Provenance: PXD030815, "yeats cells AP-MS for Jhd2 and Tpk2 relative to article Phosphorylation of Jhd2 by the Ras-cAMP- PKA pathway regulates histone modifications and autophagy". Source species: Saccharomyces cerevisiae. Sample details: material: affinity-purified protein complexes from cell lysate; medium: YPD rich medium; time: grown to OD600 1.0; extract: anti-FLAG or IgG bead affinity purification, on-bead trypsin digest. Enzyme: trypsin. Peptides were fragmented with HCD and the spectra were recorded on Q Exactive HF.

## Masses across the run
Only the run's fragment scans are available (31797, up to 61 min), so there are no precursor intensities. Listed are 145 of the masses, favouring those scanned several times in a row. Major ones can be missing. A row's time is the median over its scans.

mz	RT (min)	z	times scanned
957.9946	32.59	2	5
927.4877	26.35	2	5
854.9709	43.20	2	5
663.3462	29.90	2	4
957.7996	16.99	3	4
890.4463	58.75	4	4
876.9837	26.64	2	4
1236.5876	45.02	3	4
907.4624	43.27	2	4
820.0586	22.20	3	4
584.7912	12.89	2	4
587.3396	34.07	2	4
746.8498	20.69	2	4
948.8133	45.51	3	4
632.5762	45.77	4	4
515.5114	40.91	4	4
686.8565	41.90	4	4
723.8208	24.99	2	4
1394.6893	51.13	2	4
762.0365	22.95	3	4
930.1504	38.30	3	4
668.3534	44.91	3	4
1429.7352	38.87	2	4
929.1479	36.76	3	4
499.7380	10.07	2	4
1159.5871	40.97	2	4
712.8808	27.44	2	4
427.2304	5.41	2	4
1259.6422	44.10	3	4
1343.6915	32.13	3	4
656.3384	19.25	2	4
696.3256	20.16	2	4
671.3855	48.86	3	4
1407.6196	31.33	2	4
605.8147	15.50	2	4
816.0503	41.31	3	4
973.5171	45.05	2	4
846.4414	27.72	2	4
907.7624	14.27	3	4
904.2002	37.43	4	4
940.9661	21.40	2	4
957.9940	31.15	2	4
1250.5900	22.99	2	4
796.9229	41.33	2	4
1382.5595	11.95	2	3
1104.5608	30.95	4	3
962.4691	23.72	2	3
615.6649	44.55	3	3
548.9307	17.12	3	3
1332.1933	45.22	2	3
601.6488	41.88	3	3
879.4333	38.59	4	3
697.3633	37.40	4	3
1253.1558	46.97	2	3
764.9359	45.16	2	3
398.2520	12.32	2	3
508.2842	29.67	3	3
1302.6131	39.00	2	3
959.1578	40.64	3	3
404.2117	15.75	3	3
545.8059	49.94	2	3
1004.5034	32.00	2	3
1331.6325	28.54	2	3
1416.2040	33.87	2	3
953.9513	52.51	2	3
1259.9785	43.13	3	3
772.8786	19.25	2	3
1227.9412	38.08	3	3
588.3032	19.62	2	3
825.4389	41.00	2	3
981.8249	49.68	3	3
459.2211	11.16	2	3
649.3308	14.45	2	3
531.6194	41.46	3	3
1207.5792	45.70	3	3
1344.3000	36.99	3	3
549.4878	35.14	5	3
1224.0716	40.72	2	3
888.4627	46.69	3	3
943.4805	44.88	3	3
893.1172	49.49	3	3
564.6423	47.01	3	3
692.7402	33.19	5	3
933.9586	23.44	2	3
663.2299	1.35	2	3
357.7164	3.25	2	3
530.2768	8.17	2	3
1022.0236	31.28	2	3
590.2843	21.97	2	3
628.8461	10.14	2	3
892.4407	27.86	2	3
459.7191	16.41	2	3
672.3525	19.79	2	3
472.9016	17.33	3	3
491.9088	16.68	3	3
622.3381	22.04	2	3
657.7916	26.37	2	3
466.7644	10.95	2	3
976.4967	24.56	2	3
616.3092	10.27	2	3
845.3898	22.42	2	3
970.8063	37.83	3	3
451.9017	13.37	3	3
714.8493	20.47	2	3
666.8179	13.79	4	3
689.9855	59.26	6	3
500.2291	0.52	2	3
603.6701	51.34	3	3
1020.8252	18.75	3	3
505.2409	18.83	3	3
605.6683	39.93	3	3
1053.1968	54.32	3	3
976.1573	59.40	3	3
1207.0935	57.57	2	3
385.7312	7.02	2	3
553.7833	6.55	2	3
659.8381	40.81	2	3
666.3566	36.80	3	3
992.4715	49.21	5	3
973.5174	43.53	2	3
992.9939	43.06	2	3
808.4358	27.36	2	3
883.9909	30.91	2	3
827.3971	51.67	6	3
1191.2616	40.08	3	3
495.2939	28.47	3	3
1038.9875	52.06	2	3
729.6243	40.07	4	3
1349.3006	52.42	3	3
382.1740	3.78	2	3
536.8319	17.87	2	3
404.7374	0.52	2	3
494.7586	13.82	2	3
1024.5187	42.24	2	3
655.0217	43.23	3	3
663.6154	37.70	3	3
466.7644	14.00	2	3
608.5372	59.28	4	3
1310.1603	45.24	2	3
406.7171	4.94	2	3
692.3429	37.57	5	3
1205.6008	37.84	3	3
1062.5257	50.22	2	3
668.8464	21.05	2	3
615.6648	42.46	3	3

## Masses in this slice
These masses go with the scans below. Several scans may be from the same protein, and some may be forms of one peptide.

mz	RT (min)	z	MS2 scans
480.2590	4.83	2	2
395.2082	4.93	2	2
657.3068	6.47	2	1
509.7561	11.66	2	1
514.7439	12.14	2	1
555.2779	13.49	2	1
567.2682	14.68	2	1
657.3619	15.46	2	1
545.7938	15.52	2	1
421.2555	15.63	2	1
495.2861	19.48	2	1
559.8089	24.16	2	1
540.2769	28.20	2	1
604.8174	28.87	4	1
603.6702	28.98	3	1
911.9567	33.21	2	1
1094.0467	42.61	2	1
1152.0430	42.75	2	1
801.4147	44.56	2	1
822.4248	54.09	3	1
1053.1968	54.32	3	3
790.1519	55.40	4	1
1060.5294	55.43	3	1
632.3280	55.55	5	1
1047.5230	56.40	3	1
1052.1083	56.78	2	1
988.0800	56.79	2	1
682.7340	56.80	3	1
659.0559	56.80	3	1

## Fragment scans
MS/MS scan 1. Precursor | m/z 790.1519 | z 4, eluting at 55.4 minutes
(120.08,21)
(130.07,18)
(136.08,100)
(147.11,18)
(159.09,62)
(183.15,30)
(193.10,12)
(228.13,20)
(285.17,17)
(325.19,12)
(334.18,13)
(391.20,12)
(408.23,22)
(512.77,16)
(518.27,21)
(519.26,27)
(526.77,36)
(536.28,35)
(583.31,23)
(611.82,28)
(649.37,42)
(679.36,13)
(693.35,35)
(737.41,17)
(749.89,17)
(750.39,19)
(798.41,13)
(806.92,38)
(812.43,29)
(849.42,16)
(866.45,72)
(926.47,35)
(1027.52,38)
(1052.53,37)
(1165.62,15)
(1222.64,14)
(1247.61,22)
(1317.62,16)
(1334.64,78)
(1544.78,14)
What each peak is: y1 (147.11) | b2 (285.17) | b7 (737.41) | b8 (866.45) | b9 (1052.53) | b9^2 (526.77) | b10 (1165.62) | b10^2 (583.31) | b11 (1222.64) | b11^2 (611.82) | b12^2 (693.35) | b13^2 (749.89) | b14^2 (806.92) | b8-NH3 (849.42) | b14-NH3^2 (798.41) | internal-IN (228.13) | internal-INP (325.19) | internal-IGY (334.18) | internal-NEKF (519.26) | Imm-F (120.08) | Imm-Y (136.08) | Imm-W (159.09) | b13^2 M+1 (750.39)
Peptide matches:
  QRPGQGLEWIGYINPGNGYTKYNEKFK (confidence 0.90)

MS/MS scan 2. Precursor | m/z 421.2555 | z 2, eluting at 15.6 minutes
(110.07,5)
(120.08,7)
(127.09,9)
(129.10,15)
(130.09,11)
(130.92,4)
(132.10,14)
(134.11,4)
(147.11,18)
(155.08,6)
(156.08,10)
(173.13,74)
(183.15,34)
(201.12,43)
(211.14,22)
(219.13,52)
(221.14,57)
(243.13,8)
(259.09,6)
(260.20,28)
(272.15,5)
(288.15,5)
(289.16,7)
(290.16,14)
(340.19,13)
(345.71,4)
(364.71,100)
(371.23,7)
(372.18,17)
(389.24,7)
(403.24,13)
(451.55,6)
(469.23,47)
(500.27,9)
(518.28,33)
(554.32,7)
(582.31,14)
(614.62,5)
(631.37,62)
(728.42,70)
What each peak is: y1 (147.11) | y2 (260.20) | y3 (389.24) | y4 (518.28) | y5 (631.37) | y6 (728.42) | y6^2 (364.71) | b2 (211.14) | b5 (582.31) | y1-H2O (129.10) | y1-NH3 (130.09) | y3-H2O (371.23) | y4-H2O (500.27) | a2 (183.15) | a5 (554.32) | internal-LE (243.13) | internal-EE (259.09) | internal-PLE (340.19) | internal-LEE (372.18) | internal-PLEE (469.23)
Peptide matches:
  LPLEEIK (confidence 0.95)
From: Mitochondrial peculiar membrane protein 1 (MPM1, P40364) (or a close relative)

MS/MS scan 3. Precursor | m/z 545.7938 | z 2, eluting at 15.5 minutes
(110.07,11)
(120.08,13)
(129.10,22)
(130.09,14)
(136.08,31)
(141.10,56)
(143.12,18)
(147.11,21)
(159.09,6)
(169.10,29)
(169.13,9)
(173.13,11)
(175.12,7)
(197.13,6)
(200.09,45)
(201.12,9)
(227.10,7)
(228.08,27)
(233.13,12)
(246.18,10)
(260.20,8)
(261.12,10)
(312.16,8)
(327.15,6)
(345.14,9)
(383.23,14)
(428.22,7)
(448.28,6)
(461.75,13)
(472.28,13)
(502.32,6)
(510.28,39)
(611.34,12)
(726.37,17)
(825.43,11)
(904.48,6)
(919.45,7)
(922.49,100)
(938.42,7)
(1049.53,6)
What each peak is: y1 (147.11) | y2 (260.20) | y4 (448.28) | y5 (611.34) | y6 (726.37) | y7 (825.43) | y8 (922.49) | y8^2 (461.75) | y9^2 (510.28) | b2 (169.10) | y1-H2O (129.10) | y1-NH3 (130.09) | y8-H2O (904.48) | a2 (141.10) | internal-PV-CO (169.13) | internal-SL-CO (173.13) | internal-PV (197.13) | internal-SL (201.12) | internal-PVD (312.16) | Imm-Y (136.08)
Peptide matches:
  APPVDYTSLK (confidence 0.99)
From: Aromatic amino acid aminotransferase 2 (ARO9, P38840)

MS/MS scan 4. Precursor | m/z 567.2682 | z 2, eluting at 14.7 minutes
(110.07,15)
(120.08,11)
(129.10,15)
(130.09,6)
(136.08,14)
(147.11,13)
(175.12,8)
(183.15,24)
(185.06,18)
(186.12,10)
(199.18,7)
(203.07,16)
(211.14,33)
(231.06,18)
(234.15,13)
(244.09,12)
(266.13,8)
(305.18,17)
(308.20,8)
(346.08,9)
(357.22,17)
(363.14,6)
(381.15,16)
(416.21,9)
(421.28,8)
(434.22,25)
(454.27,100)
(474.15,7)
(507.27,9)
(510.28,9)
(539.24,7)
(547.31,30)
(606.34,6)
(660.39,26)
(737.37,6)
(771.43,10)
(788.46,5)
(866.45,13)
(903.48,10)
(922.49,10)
What each peak is: y1 (147.11) | y2 (234.15) | y3 (305.18) | y4 (434.22) | y5 (547.31) | y6 (660.39) | y7 (788.46) | y8 (903.48) | b2 (231.06) | b3 (346.08) | b4 (474.15) | y1-H2O (129.10) | y1-NH3 (130.09) | y4-H2O (416.21) | y7-NH3 (771.43) | a2 (203.07)
Peptide matches:
  DDDQLIEASK (confidence 0.99)
From: Aromatic amino acid aminotransferase 2 (ARO9, P38840)

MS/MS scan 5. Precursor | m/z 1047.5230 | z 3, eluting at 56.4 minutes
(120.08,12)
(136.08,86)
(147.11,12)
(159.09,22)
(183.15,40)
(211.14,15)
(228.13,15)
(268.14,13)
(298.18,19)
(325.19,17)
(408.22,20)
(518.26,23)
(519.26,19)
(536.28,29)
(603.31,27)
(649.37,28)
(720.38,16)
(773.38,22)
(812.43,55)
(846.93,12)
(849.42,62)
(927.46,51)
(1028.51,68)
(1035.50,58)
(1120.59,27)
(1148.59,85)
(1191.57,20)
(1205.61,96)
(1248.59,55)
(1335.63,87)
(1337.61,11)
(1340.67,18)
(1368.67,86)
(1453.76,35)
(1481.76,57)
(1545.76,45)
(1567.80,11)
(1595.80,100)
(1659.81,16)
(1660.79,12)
Compared with scan 1, the neutral mass is about 17.03 Da lighter. The peaks in common include scan 1's y1. Moved by the same mass, divided by the ion's charge: scan 1's b2 to 268.14, b7 to 720.38, b8 to 849.42, b9 to 1035.50, b9^2 to 518.26.
What each peak is: y1 (147.11) | y13 (1545.76) | y13^2 (773.38) | y14 (1659.81) | b2 (268.14) | b7 (720.38) | b8 (849.42) | b9 (1035.50) | b9^2 (518.26) | b10 (1148.59) | b11 (1205.61) | b11^2 (603.31) | b12 (1368.67) | b13 (1481.76) | b14 (1595.80) | b15^2 (846.93) | a10 (1120.59) | a12 (1340.67) | a13 (1453.76) | a14 (1567.80) | internal-IN (228.13) | internal-INP (325.19) | internal-NEKF (519.26) | Imm-F (120.08) | Imm-Y (136.08) | Imm-W (159.09)
Peptide matches:
  (-17.03)-QRPGQGLEWIGYINPGNGYTKYNEKFK (confidence 0.90)

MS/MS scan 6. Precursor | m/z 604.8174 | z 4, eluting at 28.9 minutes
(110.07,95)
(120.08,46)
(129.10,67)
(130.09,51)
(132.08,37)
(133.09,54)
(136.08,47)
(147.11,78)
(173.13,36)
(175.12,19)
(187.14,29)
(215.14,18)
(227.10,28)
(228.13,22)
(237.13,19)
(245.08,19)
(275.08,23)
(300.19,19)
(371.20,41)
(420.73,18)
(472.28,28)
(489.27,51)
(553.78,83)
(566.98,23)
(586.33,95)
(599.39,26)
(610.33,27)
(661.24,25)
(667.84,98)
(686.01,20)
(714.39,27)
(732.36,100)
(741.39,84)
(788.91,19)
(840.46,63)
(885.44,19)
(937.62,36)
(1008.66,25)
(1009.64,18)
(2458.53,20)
What each peak is: y1 (147.11) | y6 (741.39) | y6^2 (371.20) | y7 (840.46) | y7^2 (420.73) | b2 (237.13) | b9^2 (489.27) | b10^2 (553.78) | b11^2 (610.33) | b12^2 (667.84) | b13^2 (732.36) | b14^2 (788.91) | b18^3 (686.01) | y1-H2O (129.10) | y1-NH3 (130.09) | y5-H2O (586.33) | b4-H2O (472.28) | internal-IT-CO (187.14) | internal-IT (215.14) | internal-DE (245.08) | Imm-H (110.07)
Peptide matches:
  HVRPGITTDELDEIVHNETIK (confidence 0.99)
From: Methionine aminopeptidase 1 (MAP1, Q01662)

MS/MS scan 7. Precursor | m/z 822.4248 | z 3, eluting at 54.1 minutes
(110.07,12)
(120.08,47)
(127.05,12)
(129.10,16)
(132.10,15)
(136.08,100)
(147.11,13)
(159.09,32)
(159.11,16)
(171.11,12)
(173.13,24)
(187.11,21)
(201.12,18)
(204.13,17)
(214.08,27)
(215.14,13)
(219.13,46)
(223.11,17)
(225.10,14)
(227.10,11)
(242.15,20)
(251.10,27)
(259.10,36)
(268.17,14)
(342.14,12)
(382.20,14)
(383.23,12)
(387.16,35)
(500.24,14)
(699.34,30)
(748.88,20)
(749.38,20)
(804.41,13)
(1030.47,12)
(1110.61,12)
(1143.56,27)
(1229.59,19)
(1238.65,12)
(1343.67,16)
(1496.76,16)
What each peak is: -
Peptide matches: not identified

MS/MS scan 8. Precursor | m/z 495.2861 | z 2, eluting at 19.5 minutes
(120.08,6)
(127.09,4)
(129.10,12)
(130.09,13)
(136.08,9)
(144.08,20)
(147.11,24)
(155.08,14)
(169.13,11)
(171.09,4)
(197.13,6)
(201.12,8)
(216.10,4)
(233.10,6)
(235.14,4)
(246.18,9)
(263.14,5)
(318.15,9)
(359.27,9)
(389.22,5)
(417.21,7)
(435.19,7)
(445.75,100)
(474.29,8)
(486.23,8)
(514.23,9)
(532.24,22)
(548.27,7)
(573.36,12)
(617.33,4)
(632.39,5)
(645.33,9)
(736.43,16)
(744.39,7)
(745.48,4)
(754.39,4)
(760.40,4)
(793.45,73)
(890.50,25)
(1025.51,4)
What each peak is: y1 (147.11) | y2 (246.18) | y3 (359.27) | y4 (474.29) | y5 (573.36) | y6 (736.43) | y7 (793.45) | y8 (890.50) | y8^2 (445.75) | b2 (197.13) | b4 (417.21) | b7 (744.39) | y1-H2O (129.10) | y1-NH3 (130.09) | a2 (169.13) | a4 (389.22) | internal-PG-CO (127.09) | internal-PG (155.08) | internal-YV-CO (235.14) | internal-YV (263.14) | internal-PGY (318.15) | internal-GYVD (435.19) | internal-PGYVD (532.24) | internal-PGYVDI (645.33) | Imm-Y (136.08)
Peptide matches:
  VPGYVDIVK (confidence 0.99)
From: Small ribosomal subunit protein eS19A (RPS19A, P07280) (or a close relative)

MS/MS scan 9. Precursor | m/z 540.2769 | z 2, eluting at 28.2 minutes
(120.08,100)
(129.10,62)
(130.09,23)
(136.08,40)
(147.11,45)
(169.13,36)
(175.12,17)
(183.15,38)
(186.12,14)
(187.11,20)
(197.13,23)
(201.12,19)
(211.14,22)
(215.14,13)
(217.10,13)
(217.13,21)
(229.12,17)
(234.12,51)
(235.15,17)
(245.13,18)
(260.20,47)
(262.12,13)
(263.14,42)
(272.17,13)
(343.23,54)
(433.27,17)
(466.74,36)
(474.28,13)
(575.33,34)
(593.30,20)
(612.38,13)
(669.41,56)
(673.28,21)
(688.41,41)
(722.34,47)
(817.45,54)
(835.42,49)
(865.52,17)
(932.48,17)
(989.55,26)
What each peak is: y1 (147.11) | y2 (260.20) | y5 (593.30) | y6 (722.34) | y7 (835.42) | y8 (932.48) | y8^2 (466.74) | b2 (245.13) | y1-H2O (129.10) | y1-NH3 (130.09) | a2 (217.13) | internal-PIESMD (673.28) | Imm-F (120.08)
Peptide matches:
  FPIESMDLK (confidence 0.99)
From: Aromatic amino acid aminotransferase 2 (ARO9, P38840)

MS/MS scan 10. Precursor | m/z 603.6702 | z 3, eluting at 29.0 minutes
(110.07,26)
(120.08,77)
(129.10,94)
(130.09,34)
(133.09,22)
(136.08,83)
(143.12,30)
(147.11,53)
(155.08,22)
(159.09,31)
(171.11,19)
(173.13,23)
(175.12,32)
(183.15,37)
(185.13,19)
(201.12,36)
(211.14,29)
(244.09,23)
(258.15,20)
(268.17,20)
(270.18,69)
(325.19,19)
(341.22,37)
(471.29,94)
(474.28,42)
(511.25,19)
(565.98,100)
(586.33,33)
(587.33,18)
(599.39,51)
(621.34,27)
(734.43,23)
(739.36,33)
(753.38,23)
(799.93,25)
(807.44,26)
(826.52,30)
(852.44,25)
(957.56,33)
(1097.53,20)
What each peak is: y1 (147.11) | y4 (471.29) | y5 (599.39) | y7 (826.52) | y8 (957.56) | y14^2 (799.93) | y15^3 (565.98) | b2 (211.14) | b3 (268.17) | b7 (753.38) | b8 (852.44) | b10 (1097.53) | y1-H2O (129.10) | y1-NH3 (130.09) | y2-NH3 (258.15) | a2 (183.15) | internal-PVQ (325.19) | internal-PGLQD (511.25)
Peptide matches:
  LPGLQDEVMNIKPVQK (confidence 0.99)
From: Small ribosomal subunit protein uS5 (RPS2, P25443)

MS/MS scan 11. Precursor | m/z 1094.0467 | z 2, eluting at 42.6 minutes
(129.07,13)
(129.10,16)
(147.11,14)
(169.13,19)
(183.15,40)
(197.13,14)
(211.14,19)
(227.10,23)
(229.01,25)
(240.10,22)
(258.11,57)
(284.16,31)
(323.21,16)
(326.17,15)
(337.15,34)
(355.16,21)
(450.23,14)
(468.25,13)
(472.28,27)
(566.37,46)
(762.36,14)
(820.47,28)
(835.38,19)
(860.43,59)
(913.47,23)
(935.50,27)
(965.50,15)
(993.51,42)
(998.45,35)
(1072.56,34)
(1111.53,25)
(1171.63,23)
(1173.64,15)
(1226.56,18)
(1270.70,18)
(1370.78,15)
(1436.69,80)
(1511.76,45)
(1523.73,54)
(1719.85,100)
What each peak is: y1 (147.11) | y8 (835.38) | y9 (998.45) | y10 (1111.53) | y11 (1226.56) | y13 (1436.69) | y14 (1523.73) | y14^2 (762.36) | y16 (1719.85) | y16^2 (860.43) | y18^2 (965.50) | b2 (258.11) | b3 (355.16) | b4 (468.25) | y1-H2O (129.10) | b2-H2O (240.10) | b3-H2O (337.15) | b4-H2O (450.23) | b11-H2O (1171.63) | internal-PV-CO (169.13) | internal-PL-CO (183.15) | internal-PV (197.13) | internal-PL (211.14) | internal-PVS (284.16) | internal-PLD (326.17)
Peptide matches:
  EQPLPVSPLDIYSDEASAQK (confidence 0.99)
From: Small ribosomal subunit protein uS5 (RPS2, P25443)

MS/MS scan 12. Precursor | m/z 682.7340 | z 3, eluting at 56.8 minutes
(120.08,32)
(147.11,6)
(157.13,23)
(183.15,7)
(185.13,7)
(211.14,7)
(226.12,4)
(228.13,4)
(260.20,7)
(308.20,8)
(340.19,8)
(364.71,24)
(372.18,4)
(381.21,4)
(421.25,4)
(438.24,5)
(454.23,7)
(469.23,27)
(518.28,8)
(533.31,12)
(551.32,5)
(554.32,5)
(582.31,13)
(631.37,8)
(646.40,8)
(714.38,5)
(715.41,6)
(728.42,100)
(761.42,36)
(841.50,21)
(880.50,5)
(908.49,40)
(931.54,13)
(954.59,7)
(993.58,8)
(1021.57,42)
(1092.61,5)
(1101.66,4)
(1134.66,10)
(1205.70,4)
Compared with scan 2, this peptide measures about 1204.68 Da heavier. The peaks in common include scan 2's y1, y2, y4, y5, y6 and y6^2.
What each peak is: y1 (147.11) | y2 (260.20) | y4 (518.28) | y5 (631.37) | y6 (728.42) | y6^2 (364.71) | y7 (841.50) | y7^2 (421.25) | y8 (954.59) | y9 (1101.66) | y16^2 (931.54) | b2 (185.13) | b10 (1092.61) | b11 (1205.70) | a2 (157.13) | internal-IP-CO (183.15) | internal-IP (211.14) | internal-PQ (226.12) | internal-IPP (308.20) | internal-PLE (340.19) | internal-LEE (372.18) | internal-PQLD (454.23) | internal-PLEE (469.23) | internal-PPLPQ (533.31) | internal-PLEEI (582.31) | internal-PPLPQL (646.40) | internal-PQLDFL (714.38) | Imm-F (120.08)
Peptide matches:
  AIPPLPQLDFLLPLEEIK (confidence 0.99)
From: Mitochondrial peculiar membrane protein 1 (MPM1, P40364)

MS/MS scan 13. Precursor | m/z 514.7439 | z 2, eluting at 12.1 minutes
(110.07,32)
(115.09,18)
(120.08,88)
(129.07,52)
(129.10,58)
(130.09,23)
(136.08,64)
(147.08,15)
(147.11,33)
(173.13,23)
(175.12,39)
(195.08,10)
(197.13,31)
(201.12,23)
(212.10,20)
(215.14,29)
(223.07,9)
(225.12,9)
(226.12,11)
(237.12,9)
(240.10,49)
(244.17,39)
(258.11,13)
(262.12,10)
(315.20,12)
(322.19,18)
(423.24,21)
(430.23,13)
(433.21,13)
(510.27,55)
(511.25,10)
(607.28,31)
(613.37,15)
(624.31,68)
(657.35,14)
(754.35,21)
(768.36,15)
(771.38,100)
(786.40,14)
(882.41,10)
What each peak is: y1 (175.12) | y2 (322.19) | y3 (423.24) | y4 (510.27) | y5 (624.31) | y6 (771.38) | b2 (258.11) | y5-NH3 (607.28) | y6-NH3 (754.35) | y7-NH3 (882.41) | b2-H2O (240.10) | internal-FN (262.12) | Imm-F (120.08)
Peptide matches:
  EQFNSTFR (confidence 0.99)

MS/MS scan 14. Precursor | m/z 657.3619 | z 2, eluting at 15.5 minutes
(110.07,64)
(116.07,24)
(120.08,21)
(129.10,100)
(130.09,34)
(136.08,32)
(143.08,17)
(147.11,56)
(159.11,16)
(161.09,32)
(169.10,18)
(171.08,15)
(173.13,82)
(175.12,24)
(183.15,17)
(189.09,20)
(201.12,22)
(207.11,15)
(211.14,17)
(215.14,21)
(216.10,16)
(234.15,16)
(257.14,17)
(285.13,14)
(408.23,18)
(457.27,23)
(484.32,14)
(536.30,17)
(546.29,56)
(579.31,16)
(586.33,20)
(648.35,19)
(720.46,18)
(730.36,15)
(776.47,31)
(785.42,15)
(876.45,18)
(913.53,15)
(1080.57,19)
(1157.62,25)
What each peak is: y1 (147.11) | y4 (408.23) | y8 (776.47) | y9 (913.53) | y9^2 (457.27) | y11^2 (536.30) | y1-H2O (129.10) | y1-NH3 (130.09) | a2 (215.14) | Imm-H (110.07) | Imm-F (120.08)
Peptide matches:
  IEGTHGVVIGGFK (confidence 0.80)
From: Protein ARG5,6, mitochondrial (ARG5,6, Q01217), if the peptide is right

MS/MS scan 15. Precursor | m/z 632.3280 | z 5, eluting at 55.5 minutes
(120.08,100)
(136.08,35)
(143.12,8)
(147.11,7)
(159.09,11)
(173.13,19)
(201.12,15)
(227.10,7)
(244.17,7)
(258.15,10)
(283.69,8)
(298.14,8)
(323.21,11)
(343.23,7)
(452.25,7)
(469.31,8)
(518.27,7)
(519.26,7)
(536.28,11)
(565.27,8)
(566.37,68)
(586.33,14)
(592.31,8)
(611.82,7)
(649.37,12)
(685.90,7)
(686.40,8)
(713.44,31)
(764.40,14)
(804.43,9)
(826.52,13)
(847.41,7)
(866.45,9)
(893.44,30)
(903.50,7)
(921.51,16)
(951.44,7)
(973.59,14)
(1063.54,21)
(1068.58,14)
The same neutral mass as scan 1, in a different charge state and at about the same time. Recurring here: scan 1's b8, b11^2 and y1.
What each peak is: y1 (147.11) | b8 (866.45) | b11^2 (611.82) | y13-H2O^2 (764.40) | internal-NEKF (519.26) | Imm-F (120.08) | Imm-Y (136.08) | Imm-W (159.09)
Peptide matches:
  QRPGQGLEWIGYINPGNGYTKYNEKFK (confidence 0.60)

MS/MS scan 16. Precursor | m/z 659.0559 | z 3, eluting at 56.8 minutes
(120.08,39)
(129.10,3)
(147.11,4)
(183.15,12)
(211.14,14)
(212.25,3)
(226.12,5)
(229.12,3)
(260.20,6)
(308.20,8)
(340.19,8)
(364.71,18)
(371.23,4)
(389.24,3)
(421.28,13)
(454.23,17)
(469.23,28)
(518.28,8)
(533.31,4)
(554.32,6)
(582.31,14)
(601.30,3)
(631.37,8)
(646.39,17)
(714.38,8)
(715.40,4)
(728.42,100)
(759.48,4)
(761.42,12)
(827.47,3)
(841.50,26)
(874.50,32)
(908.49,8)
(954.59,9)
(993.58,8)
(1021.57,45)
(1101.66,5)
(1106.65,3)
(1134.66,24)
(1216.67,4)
Relative to scan 12, the neutral mass is about 71.03 Da lighter. The peaks in common include scan 12's y1, y2, y5, y6, y6^2, y7, y8 and y9. Shifted by that mass: scan 12's b10 to 1021.57 (b9 here), b11 to 1134.66 (b10 here).
What each peak is: y1 (147.11) | y2 (260.20) | y3 (389.24) | y5 (631.37) | y6 (728.42) | y6^2 (364.71) | y7 (841.50) | y8 (954.59) | y9 (1101.66) | b2 (211.14) | b3 (308.20) | b4 (421.28) | b6 (646.39) | b7 (759.48) | b8 (874.50) | b9 (1021.57) | b10 (1134.66) | y1-H2O (129.10) | y3-H2O (371.23) | a2 (183.15) | a9 (993.58) | internal-PQ (226.12) | internal-LD (229.12) | internal-PLE (340.19) | internal-PQLD (454.23) | internal-PLEE (469.23) | internal-PPLPQ (533.31) | internal-PLEEI (582.31) | internal-PQLDF (601.30) | internal-PQLDFL (714.38) | Imm-F (120.08)
Peptide matches:
  IPPLPQLDFLLPLEEIK (confidence 0.99)
From: Mitochondrial peculiar membrane protein 1 (MPM1, P40364)

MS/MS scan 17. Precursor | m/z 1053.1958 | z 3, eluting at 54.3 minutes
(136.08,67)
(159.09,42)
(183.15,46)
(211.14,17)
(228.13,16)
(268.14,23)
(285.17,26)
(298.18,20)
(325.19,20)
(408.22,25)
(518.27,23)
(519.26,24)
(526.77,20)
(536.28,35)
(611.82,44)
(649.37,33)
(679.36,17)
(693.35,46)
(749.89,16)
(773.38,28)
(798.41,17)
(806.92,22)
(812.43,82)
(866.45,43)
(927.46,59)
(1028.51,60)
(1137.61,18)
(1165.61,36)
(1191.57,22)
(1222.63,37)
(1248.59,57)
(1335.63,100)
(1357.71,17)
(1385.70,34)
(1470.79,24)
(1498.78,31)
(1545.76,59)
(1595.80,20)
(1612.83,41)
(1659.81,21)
Same neutral mass as scan 1, at another charge. Shared peaks include that scan's b8, b9^2, b10, b11, b11^2, b12^2, b13^2 and b14^2.
What each peak is: y13 (1545.76) | y13^2 (773.38) | y14 (1659.81) | b2 (285.17) | b8 (866.45) | b9^2 (526.77) | b10 (1165.61) | b11 (1222.63) | b11^2 (611.82) | b12 (1385.70) | b12^2 (693.35) | b13 (1498.78) | b13^2 (749.89) | b14 (1612.83) | b14^2 (806.92) | b2-NH3 (268.14) | b14-NH3 (1595.80) | b14-NH3^2 (798.41) | a10 (1137.61) | a12 (1357.71) | a13 (1470.79) | internal-IN (228.13) | internal-INP (325.19) | internal-NEKF (519.26) | Imm-Y (136.08) | Imm-W (159.09)
Peptide matches:
  QRPGQGLEWIGYINPGNGYTKYNEKFK (confidence 0.90)

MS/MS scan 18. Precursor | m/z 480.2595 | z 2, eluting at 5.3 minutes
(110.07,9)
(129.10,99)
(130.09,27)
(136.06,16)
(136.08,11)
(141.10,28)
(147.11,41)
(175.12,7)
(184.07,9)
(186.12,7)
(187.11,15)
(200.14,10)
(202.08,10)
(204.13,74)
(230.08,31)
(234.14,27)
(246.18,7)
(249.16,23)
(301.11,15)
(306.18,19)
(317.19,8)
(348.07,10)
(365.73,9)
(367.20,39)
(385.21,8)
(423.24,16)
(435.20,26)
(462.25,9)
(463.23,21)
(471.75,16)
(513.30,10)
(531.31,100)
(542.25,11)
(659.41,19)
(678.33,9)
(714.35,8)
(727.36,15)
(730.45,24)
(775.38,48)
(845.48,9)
What each peak is: y1 (147.11) | y2 (246.18) | y5 (531.31) | y6 (659.41) | y7 (730.45) | y7^2 (365.73) | y8^2 (423.24) | b2 (230.08) | b3 (301.11) | b7 (714.35) | y1-H2O (129.10) | y1-NH3 (130.09) | y5-H2O (513.30) | a2 (202.08) | precursor-NH3^2 (471.75) | internal-PSTV (385.21)
Peptide matches:
  NDAKPSTVK (confidence 0.99)
From: Mitochondrial peculiar membrane protein 1 (MPM1, P40364)

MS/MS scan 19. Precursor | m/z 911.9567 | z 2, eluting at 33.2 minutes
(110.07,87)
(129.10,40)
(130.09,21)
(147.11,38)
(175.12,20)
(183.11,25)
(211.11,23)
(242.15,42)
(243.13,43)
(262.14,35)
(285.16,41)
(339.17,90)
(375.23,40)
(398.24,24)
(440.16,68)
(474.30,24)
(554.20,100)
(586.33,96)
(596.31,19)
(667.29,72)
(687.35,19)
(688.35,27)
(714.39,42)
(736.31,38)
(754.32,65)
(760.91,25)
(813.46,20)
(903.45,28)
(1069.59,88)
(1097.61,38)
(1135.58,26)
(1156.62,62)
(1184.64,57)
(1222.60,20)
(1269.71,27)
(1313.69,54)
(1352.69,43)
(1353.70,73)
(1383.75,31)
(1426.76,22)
What each peak is: y1 (147.11) | y2 (262.14) | y3 (375.23) | y4 (474.30) | y9 (1069.59) | y10 (1156.62) | y11 (1269.71) | y12 (1383.75) | y13^2 (760.91) | b3 (440.16) | b4 (554.20) | b5 (667.29) | b6 (754.32) | y1-H2O (129.10) | y1-NH3 (130.09) | b6-H2O (736.31) | precursor-NH3^2 (903.45) | internal-LQ (242.15) | internal-PLQQE (596.31) | Imm-H (110.07)
Peptide matches:
  (+42.01)-MEHNLSPLQQEVLDK (confidence 0.99)
From: DASH complex subunit DAD3 (DAD3, P69850)

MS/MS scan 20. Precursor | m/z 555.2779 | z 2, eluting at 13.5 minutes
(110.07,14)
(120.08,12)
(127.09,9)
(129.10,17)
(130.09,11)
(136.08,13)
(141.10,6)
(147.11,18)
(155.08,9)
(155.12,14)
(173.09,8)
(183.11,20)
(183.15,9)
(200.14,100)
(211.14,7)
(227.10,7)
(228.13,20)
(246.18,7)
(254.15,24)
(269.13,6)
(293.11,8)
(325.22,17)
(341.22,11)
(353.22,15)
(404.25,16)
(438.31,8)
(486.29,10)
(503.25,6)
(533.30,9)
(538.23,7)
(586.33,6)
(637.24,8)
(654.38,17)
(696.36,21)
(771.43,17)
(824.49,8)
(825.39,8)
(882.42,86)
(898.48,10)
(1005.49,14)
What each peak is: y1 (147.11) | y2 (246.18) | y4 (404.25) | y5 (533.30) | y6 (696.36) | y8 (882.42) | b2 (228.13) | y1-H2O (129.10) | y1-NH3 (130.09) | a2 (200.14) | internal-EY (293.11) | Imm-Y (136.08)
Peptide matches:
  NLGEYESAVK (confidence 0.99)
From: 26S proteasome regulatory subunit RPN2 (RPN2, P32565)

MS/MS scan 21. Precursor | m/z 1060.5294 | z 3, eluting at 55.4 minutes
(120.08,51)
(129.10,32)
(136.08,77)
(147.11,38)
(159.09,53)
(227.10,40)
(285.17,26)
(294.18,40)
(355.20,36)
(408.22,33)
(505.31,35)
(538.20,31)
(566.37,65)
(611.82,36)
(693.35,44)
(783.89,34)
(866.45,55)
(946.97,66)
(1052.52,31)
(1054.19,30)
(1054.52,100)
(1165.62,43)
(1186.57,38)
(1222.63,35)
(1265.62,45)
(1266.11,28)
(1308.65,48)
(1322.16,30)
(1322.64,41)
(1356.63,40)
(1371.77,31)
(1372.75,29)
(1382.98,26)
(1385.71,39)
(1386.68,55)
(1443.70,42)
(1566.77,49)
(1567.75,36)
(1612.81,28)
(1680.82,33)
What each peak is: y1 (147.11) | y2 (294.18) | y13 (1567.75) | b2 (285.17) | b8 (866.45) | b9 (1052.52) | b10 (1165.62) | b11 (1222.63) | b11^2 (611.82) | b12 (1385.71) | b12^2 (693.35) | b14 (1612.81) | b25^2 (1443.70) | y1-H2O (129.10) | precursor-H2O^3 (1054.52) | Imm-F (120.08) | Imm-Y (136.08) | Imm-W (159.09)
Peptide matches:
  QRPGQGLEWIGYINPGNGYTKYNEKFK and a sodium ion in place of a proton (+21.982 Da), position not fixed by the fragments (confidence 0.40)

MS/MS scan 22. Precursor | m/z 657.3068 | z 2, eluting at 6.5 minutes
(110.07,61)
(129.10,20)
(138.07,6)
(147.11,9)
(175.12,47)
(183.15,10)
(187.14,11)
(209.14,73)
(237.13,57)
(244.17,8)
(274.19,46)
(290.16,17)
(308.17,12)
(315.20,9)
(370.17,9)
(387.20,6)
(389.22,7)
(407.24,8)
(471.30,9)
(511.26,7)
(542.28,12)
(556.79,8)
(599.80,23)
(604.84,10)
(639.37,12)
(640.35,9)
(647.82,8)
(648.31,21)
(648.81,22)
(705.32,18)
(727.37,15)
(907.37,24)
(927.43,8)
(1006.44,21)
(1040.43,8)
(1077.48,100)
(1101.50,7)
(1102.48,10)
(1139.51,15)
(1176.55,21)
What each peak is: y1 (175.12) | y2 (274.19) | y3 (389.22) | y6 (705.32) | y8 (907.37) | y9 (1006.44) | y10 (1077.48) | y11 (1176.55) | b2 (237.13) | b3 (308.17) | b4 (407.24) | b10 (1040.43) | b11 (1139.51) | b3-H2O (290.16) | a2 (209.14) | precursor-H2O^2 (648.31) | Imm-H (110.07) | precursor-H2O^2 M+1 (648.81)
Peptide matches:
  HVAVSDSNDDVR (confidence 0.99)
From: 26S proteasome regulatory subunit RPN2 (RPN2, P32565)

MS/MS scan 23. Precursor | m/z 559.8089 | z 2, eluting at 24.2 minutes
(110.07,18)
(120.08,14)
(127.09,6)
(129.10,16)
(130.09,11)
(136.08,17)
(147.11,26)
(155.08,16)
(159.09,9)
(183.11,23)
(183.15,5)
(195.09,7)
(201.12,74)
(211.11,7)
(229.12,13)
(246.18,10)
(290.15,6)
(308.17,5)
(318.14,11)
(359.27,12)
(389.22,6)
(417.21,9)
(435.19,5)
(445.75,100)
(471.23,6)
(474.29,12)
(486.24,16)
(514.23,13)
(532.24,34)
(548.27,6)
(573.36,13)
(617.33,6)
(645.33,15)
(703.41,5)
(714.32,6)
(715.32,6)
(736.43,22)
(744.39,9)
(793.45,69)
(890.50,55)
Against scan 8, this peptide measures about 129.05 Da heavier. Recurring here: scan 8's y2, y3, y4, y5, y6, y7, y8 and y8^2.
What each peak is: y1 (147.11) | y2 (246.18) | y3 (359.27) | y4 (474.29) | y5 (573.36) | y6 (736.43) | y7 (793.45) | y8 (890.50) | y8^2 (445.75) | b2 (229.12) | b6 (645.33) | y1-H2O (129.10) | y1-NH3 (130.09) | b2-H2O (211.11) | a2 (201.12) | a6 (617.33) | internal-PG-CO (127.09) | internal-PG (155.08) | internal-PGY (318.14) | internal-VPGY (417.21) | internal-GYVD (435.19) | internal-PGYVD (532.24) | Imm-Y (136.08)
Peptide matches:
  EVPGYVDIVK (confidence 0.99)
From: Small ribosomal subunit protein eS19A (RPS19A, P07280) (or a close relative)

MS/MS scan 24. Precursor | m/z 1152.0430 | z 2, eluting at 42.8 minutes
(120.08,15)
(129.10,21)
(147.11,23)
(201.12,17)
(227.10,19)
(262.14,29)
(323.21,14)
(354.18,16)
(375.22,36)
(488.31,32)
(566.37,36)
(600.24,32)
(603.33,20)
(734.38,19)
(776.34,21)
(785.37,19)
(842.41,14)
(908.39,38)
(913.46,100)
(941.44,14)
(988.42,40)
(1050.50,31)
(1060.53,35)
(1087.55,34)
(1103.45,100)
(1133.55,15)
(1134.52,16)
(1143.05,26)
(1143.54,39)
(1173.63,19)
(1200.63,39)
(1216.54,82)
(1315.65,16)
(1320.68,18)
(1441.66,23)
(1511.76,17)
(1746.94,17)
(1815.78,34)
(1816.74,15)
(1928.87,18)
What each peak is: y1 (147.11) | y2 (262.14) | y3 (375.22) | y4 (488.31) | y5 (603.33) | y6 (734.38) | y9 (1087.55) | y10 (1200.63) | y11 (1315.65) | b6 (776.34) | b8 (988.42) | b9 (1103.45) | b10 (1216.54) | b12 (1441.66) | b13^2 (785.37) | b15 (1815.78) | b15^2 (908.39) | b16 (1928.87) | y1-H2O (129.10) | y18-NH3^2 (1050.50) | precursor-H2O^2 (1143.05) | precursor-NH3^2 (1143.54) | internal-PQQ (354.18) | Imm-F (120.08)
Peptide matches:
  WGNFDRPDDLPQQMDILDK (confidence 0.99)
From: Aromatic amino acid aminotransferase 2 (ARO9, P38840)

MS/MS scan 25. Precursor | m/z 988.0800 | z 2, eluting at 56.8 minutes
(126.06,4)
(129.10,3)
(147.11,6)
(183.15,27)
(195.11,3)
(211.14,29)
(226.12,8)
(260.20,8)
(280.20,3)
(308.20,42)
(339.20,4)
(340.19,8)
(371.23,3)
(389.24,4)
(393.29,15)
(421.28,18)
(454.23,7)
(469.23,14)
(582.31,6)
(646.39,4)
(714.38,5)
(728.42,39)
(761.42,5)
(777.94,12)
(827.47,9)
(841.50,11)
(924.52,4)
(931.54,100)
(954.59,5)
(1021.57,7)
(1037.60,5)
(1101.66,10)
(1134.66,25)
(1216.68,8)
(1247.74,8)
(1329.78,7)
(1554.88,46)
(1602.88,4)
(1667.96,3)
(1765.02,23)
The same neutral mass as scan 16, at another charge and at about the same time. Recurring here: that scan's b10, y1, y2, y3, y6, y7, y8 and y9.
What each peak is: y1 (147.11) | y2 (260.20) | y3 (389.24) | y6 (728.42) | y7 (841.50) | y8 (954.59) | y9 (1101.66) | y10 (1216.68) | y11 (1329.78) | y13 (1554.88) | y13^2 (777.94) | y14 (1667.96) | y15 (1765.02) | y16^2 (931.54) | b2 (211.14) | b3 (308.20) | b4 (421.28) | b6 (646.39) | b9 (1021.57) | b10 (1134.66) | b11 (1247.74) | y1-H2O (129.10) | y3-H2O (371.23) | a2 (183.15) | a3 (280.20) | a4 (393.29) | internal-PP (195.11) | internal-PQ (226.12) | internal-LPQ (339.20) | internal-PLE (340.19) | internal-PQLD (454.23) | internal-PLEE (469.23) | internal-PLEEI (582.31) | internal-PQLDFL (714.38)
Peptide matches:
  IPPLPQLDFLLPLEEIK (confidence 0.99)
From: Mitochondrial peculiar membrane protein 1 (MPM1, P40364)

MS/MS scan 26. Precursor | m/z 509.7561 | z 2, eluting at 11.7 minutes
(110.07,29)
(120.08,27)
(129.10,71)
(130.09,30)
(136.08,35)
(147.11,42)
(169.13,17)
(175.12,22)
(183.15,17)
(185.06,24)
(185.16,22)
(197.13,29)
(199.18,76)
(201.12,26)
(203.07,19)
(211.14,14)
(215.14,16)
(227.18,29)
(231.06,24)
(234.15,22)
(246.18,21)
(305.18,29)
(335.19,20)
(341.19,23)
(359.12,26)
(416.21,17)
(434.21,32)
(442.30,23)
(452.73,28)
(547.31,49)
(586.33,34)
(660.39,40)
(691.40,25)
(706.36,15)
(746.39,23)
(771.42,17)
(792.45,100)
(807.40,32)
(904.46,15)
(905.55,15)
Against scan 4, this peptide measures about 115.02 Da lighter. Recurring here: scan 4's b2, y1, y2, y3, y5 and y6. Moved by the same mass: that scan's b4 to 359.12 (b3 here).
What each peak is: y1 (147.11) | y2 (234.15) | y3 (305.18) | y5 (547.31) | y6 (660.39) | b2 (231.06) | b3 (359.12) | y1-H2O (129.10) | y1-NH3 (130.09) | y4-H2O (416.21) | y7-NH3 (771.42) | a2 (203.07)
Peptide matches:
  DDQLIEASK (confidence 0.99)
From: Aromatic amino acid aminotransferase 2 (ARO9, P38840)

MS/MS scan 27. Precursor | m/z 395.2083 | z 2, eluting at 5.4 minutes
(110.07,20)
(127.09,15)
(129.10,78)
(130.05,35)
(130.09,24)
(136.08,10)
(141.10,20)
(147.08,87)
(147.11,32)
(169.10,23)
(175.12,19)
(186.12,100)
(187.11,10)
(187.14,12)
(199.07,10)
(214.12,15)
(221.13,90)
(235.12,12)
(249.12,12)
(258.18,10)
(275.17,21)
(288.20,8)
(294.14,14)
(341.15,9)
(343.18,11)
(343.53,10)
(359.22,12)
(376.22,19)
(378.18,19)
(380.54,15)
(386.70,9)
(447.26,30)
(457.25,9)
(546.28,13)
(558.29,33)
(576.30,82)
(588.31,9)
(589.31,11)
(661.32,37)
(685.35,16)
What each peak is: y1 (147.11) | y3 (275.17) | y4 (376.22) | y5 (447.26) | y6 (576.30) | b2 (214.12) | y1-H2O (129.10) | y1-NH3 (130.09) | y6-H2O (558.29) | a2 (186.12) | precursor-NH3^2 (386.70)
Peptide matches:
  NVEATGAK (confidence 0.99)
From: Aromatic amino acid aminotransferase 2 (ARO9, P38840)

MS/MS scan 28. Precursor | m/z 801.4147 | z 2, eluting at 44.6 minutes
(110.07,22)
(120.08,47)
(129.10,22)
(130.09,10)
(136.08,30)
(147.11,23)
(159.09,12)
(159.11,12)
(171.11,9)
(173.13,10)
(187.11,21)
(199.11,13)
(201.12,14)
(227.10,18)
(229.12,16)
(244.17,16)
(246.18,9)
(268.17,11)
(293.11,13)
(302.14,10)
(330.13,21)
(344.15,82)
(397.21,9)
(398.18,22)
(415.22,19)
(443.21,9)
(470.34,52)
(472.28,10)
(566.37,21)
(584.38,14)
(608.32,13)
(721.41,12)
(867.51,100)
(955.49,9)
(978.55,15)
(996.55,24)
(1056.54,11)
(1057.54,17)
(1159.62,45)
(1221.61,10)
What each peak is: y1 (147.11) | y4 (470.34) | y5 (584.38) | y7 (867.51) | y8 (996.55) | y9 (1159.62) | b2 (229.12) | b3 (344.15) | b4 (443.21) | y1-H2O (129.10) | y1-NH3 (130.09) | y8-H2O (978.55) | a2 (201.12) | a4 (415.22) | internal-EP-CO (199.11) | internal-EP (227.10) | internal-YE (293.11) | internal-DDV (330.13) | internal-PWN (398.18) | internal-PWNPL (608.32) | internal-PWNPLI (721.41) | Imm-Y (136.08) | Imm-W (159.09)
Peptide matches:
  IDDVYEPWNPLIK (confidence 0.99)
From: Uncharacterized protein YOL098C (YOL098C, Q12496)

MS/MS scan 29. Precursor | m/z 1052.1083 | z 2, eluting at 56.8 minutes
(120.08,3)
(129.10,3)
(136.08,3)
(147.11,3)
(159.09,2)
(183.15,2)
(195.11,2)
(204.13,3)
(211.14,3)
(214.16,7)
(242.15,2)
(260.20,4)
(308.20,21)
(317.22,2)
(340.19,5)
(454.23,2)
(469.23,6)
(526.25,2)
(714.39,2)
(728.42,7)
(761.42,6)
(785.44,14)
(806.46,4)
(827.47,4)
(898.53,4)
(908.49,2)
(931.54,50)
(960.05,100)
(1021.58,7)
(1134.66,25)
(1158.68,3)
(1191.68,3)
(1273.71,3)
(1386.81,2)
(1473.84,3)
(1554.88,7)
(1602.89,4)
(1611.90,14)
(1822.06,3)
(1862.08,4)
What each peak is: y1 (147.11) | y2 (260.20) | y6 (785.44) | y7 (898.53) | y9 (1158.68) | y10 (1273.71) | y11 (1386.81) | y13 (1611.90) | y13^2 (806.46) | y15 (1822.06) | y16^2 (960.05) | y1-H2O (129.10) | internal-IP-CO (183.15) | internal-PP (195.11) | internal-IP (211.14) | internal-QL-CO (214.16) | internal-QL (242.15) | internal-IPP (308.20) | internal-PLE (340.19) | internal-PQLD (454.23) | internal-PLEE(+57.02) (526.25) | internal-PQLDFL (714.39) | Imm-F (120.08)
Peptide matches:
  AIPPLPQLDFLLPLEE(+57.02)IK (confidence 0.35)
  AIPPLPQLDFLLPLE(+57.02)EIK (confidence 0.35)
From: Mitochondrial peculiar membrane protein 1 (MPM1, P40364), if the peptide is right

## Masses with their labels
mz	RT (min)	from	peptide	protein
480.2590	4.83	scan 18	NDAKPSTVK	MPM1
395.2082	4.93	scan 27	NVEATGAK	ARO9
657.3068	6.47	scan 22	HVAVSDSNDDVR	RPN2
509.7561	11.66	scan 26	DDQLIEASK	ARO9
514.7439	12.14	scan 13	EQFNSTFR	-
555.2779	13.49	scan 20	NLGEYESAVK	RPN2
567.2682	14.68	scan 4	DDDQLIEASK	ARO9
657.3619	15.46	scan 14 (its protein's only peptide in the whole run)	IEGTHGVVIGGFK (uncertain)	ARG5,6, if the peptide is right (rests on one peptide)
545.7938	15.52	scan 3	APPVDYTSLK	ARO9
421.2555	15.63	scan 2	LPLEEIK	MPM1 (or a close relative)
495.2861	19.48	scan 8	VPGYVDIVK	RPS19A (or a close relative)
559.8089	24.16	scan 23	EVPGYVDIVK	RPS19A (or a close relative)
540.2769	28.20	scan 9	FPIESMDLK	ARO9
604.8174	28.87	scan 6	HVRPGITTDELDEIVHNETIK	MAP1
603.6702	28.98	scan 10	LPGLQDEVMNIKPVQK	RPS2
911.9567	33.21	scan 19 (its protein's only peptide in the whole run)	(+42.01)-MEHNLSPLQQEVLDK	DAD3 (rests on one peptide)
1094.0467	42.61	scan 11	EQPLPVSPLDIYSDEASAQK	RPS2
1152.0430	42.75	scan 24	WGNFDRPDDLPQQMDILDK	ARO9
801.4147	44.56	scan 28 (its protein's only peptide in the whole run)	IDDVYEPWNPLIK	YOL098C (rests on one peptide)
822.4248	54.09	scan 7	unlabelled	-
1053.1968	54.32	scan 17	QRPGQGLEWIGYINPGNGYTKYNEKFK	-
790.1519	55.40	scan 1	QRPGQGLEWIGYINPGNGYTKYNEKFK	-
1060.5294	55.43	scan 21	QRPGQGLEWIGYINPGNGYTKYNEKFK with a sodium ion in place of a proton (+21.982 Da) (unlocalised) (only a guess)	-
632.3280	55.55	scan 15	QRPGQGLEWIGYINPGNGYTKYNEKFK (uncertain)	-
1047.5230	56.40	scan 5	(-17.03)-QRPGQGLEWIGYINPGNGYTKYNEKFK	-
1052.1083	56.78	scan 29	AIPPLPQLDFLLPLEE(+57.02)IK (only a guess)	MPM1, if the peptide is right
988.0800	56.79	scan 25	IPPLPQLDFLLPLEEIK	MPM1
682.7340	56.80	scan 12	AIPPLPQLDFLLPLEEIK	MPM1
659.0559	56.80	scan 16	IPPLPQLDFLLPLEEIK	MPM1

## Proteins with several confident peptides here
- Scans 2, 12, 16, 18 and 25: 4 peptides of Mitochondrial peculiar membrane protein 1 (MPM1, P40364). These scans cover residues 103-120 and 207-215 of its 252 residues. 1 of the peptides could also come from a close relative. Scan 29 may belong here too.
- Scans 3, 4, 9, 24, 26 and 27: 6 peptides of Aromatic amino acid aminotransferase 2 (ARO9, P38840). These scans cover residues 6-15, 57-65, 174-181, 433-451 and 489-498 of its 513 residues.
- Scans 8 and 23: 2 peptides of Small ribosomal subunit protein eS19A (RPS19A, P07280). These scans cover residues 29-38 of its 144 residues. Each could also come from a close relative.
- Scans 10 and 11: 2 peptides of Small ribosomal subunit protein uS5 (RPS2, P25443). These scans cover residues 73-88 and 232-251 of its 254 residues.
- Scans 20 and 22: 2 peptides of 26S proteasome regulatory subunit RPN2 (RPN2, P32565). These scans cover residues 71-80 and 573-584 of its 945 residues.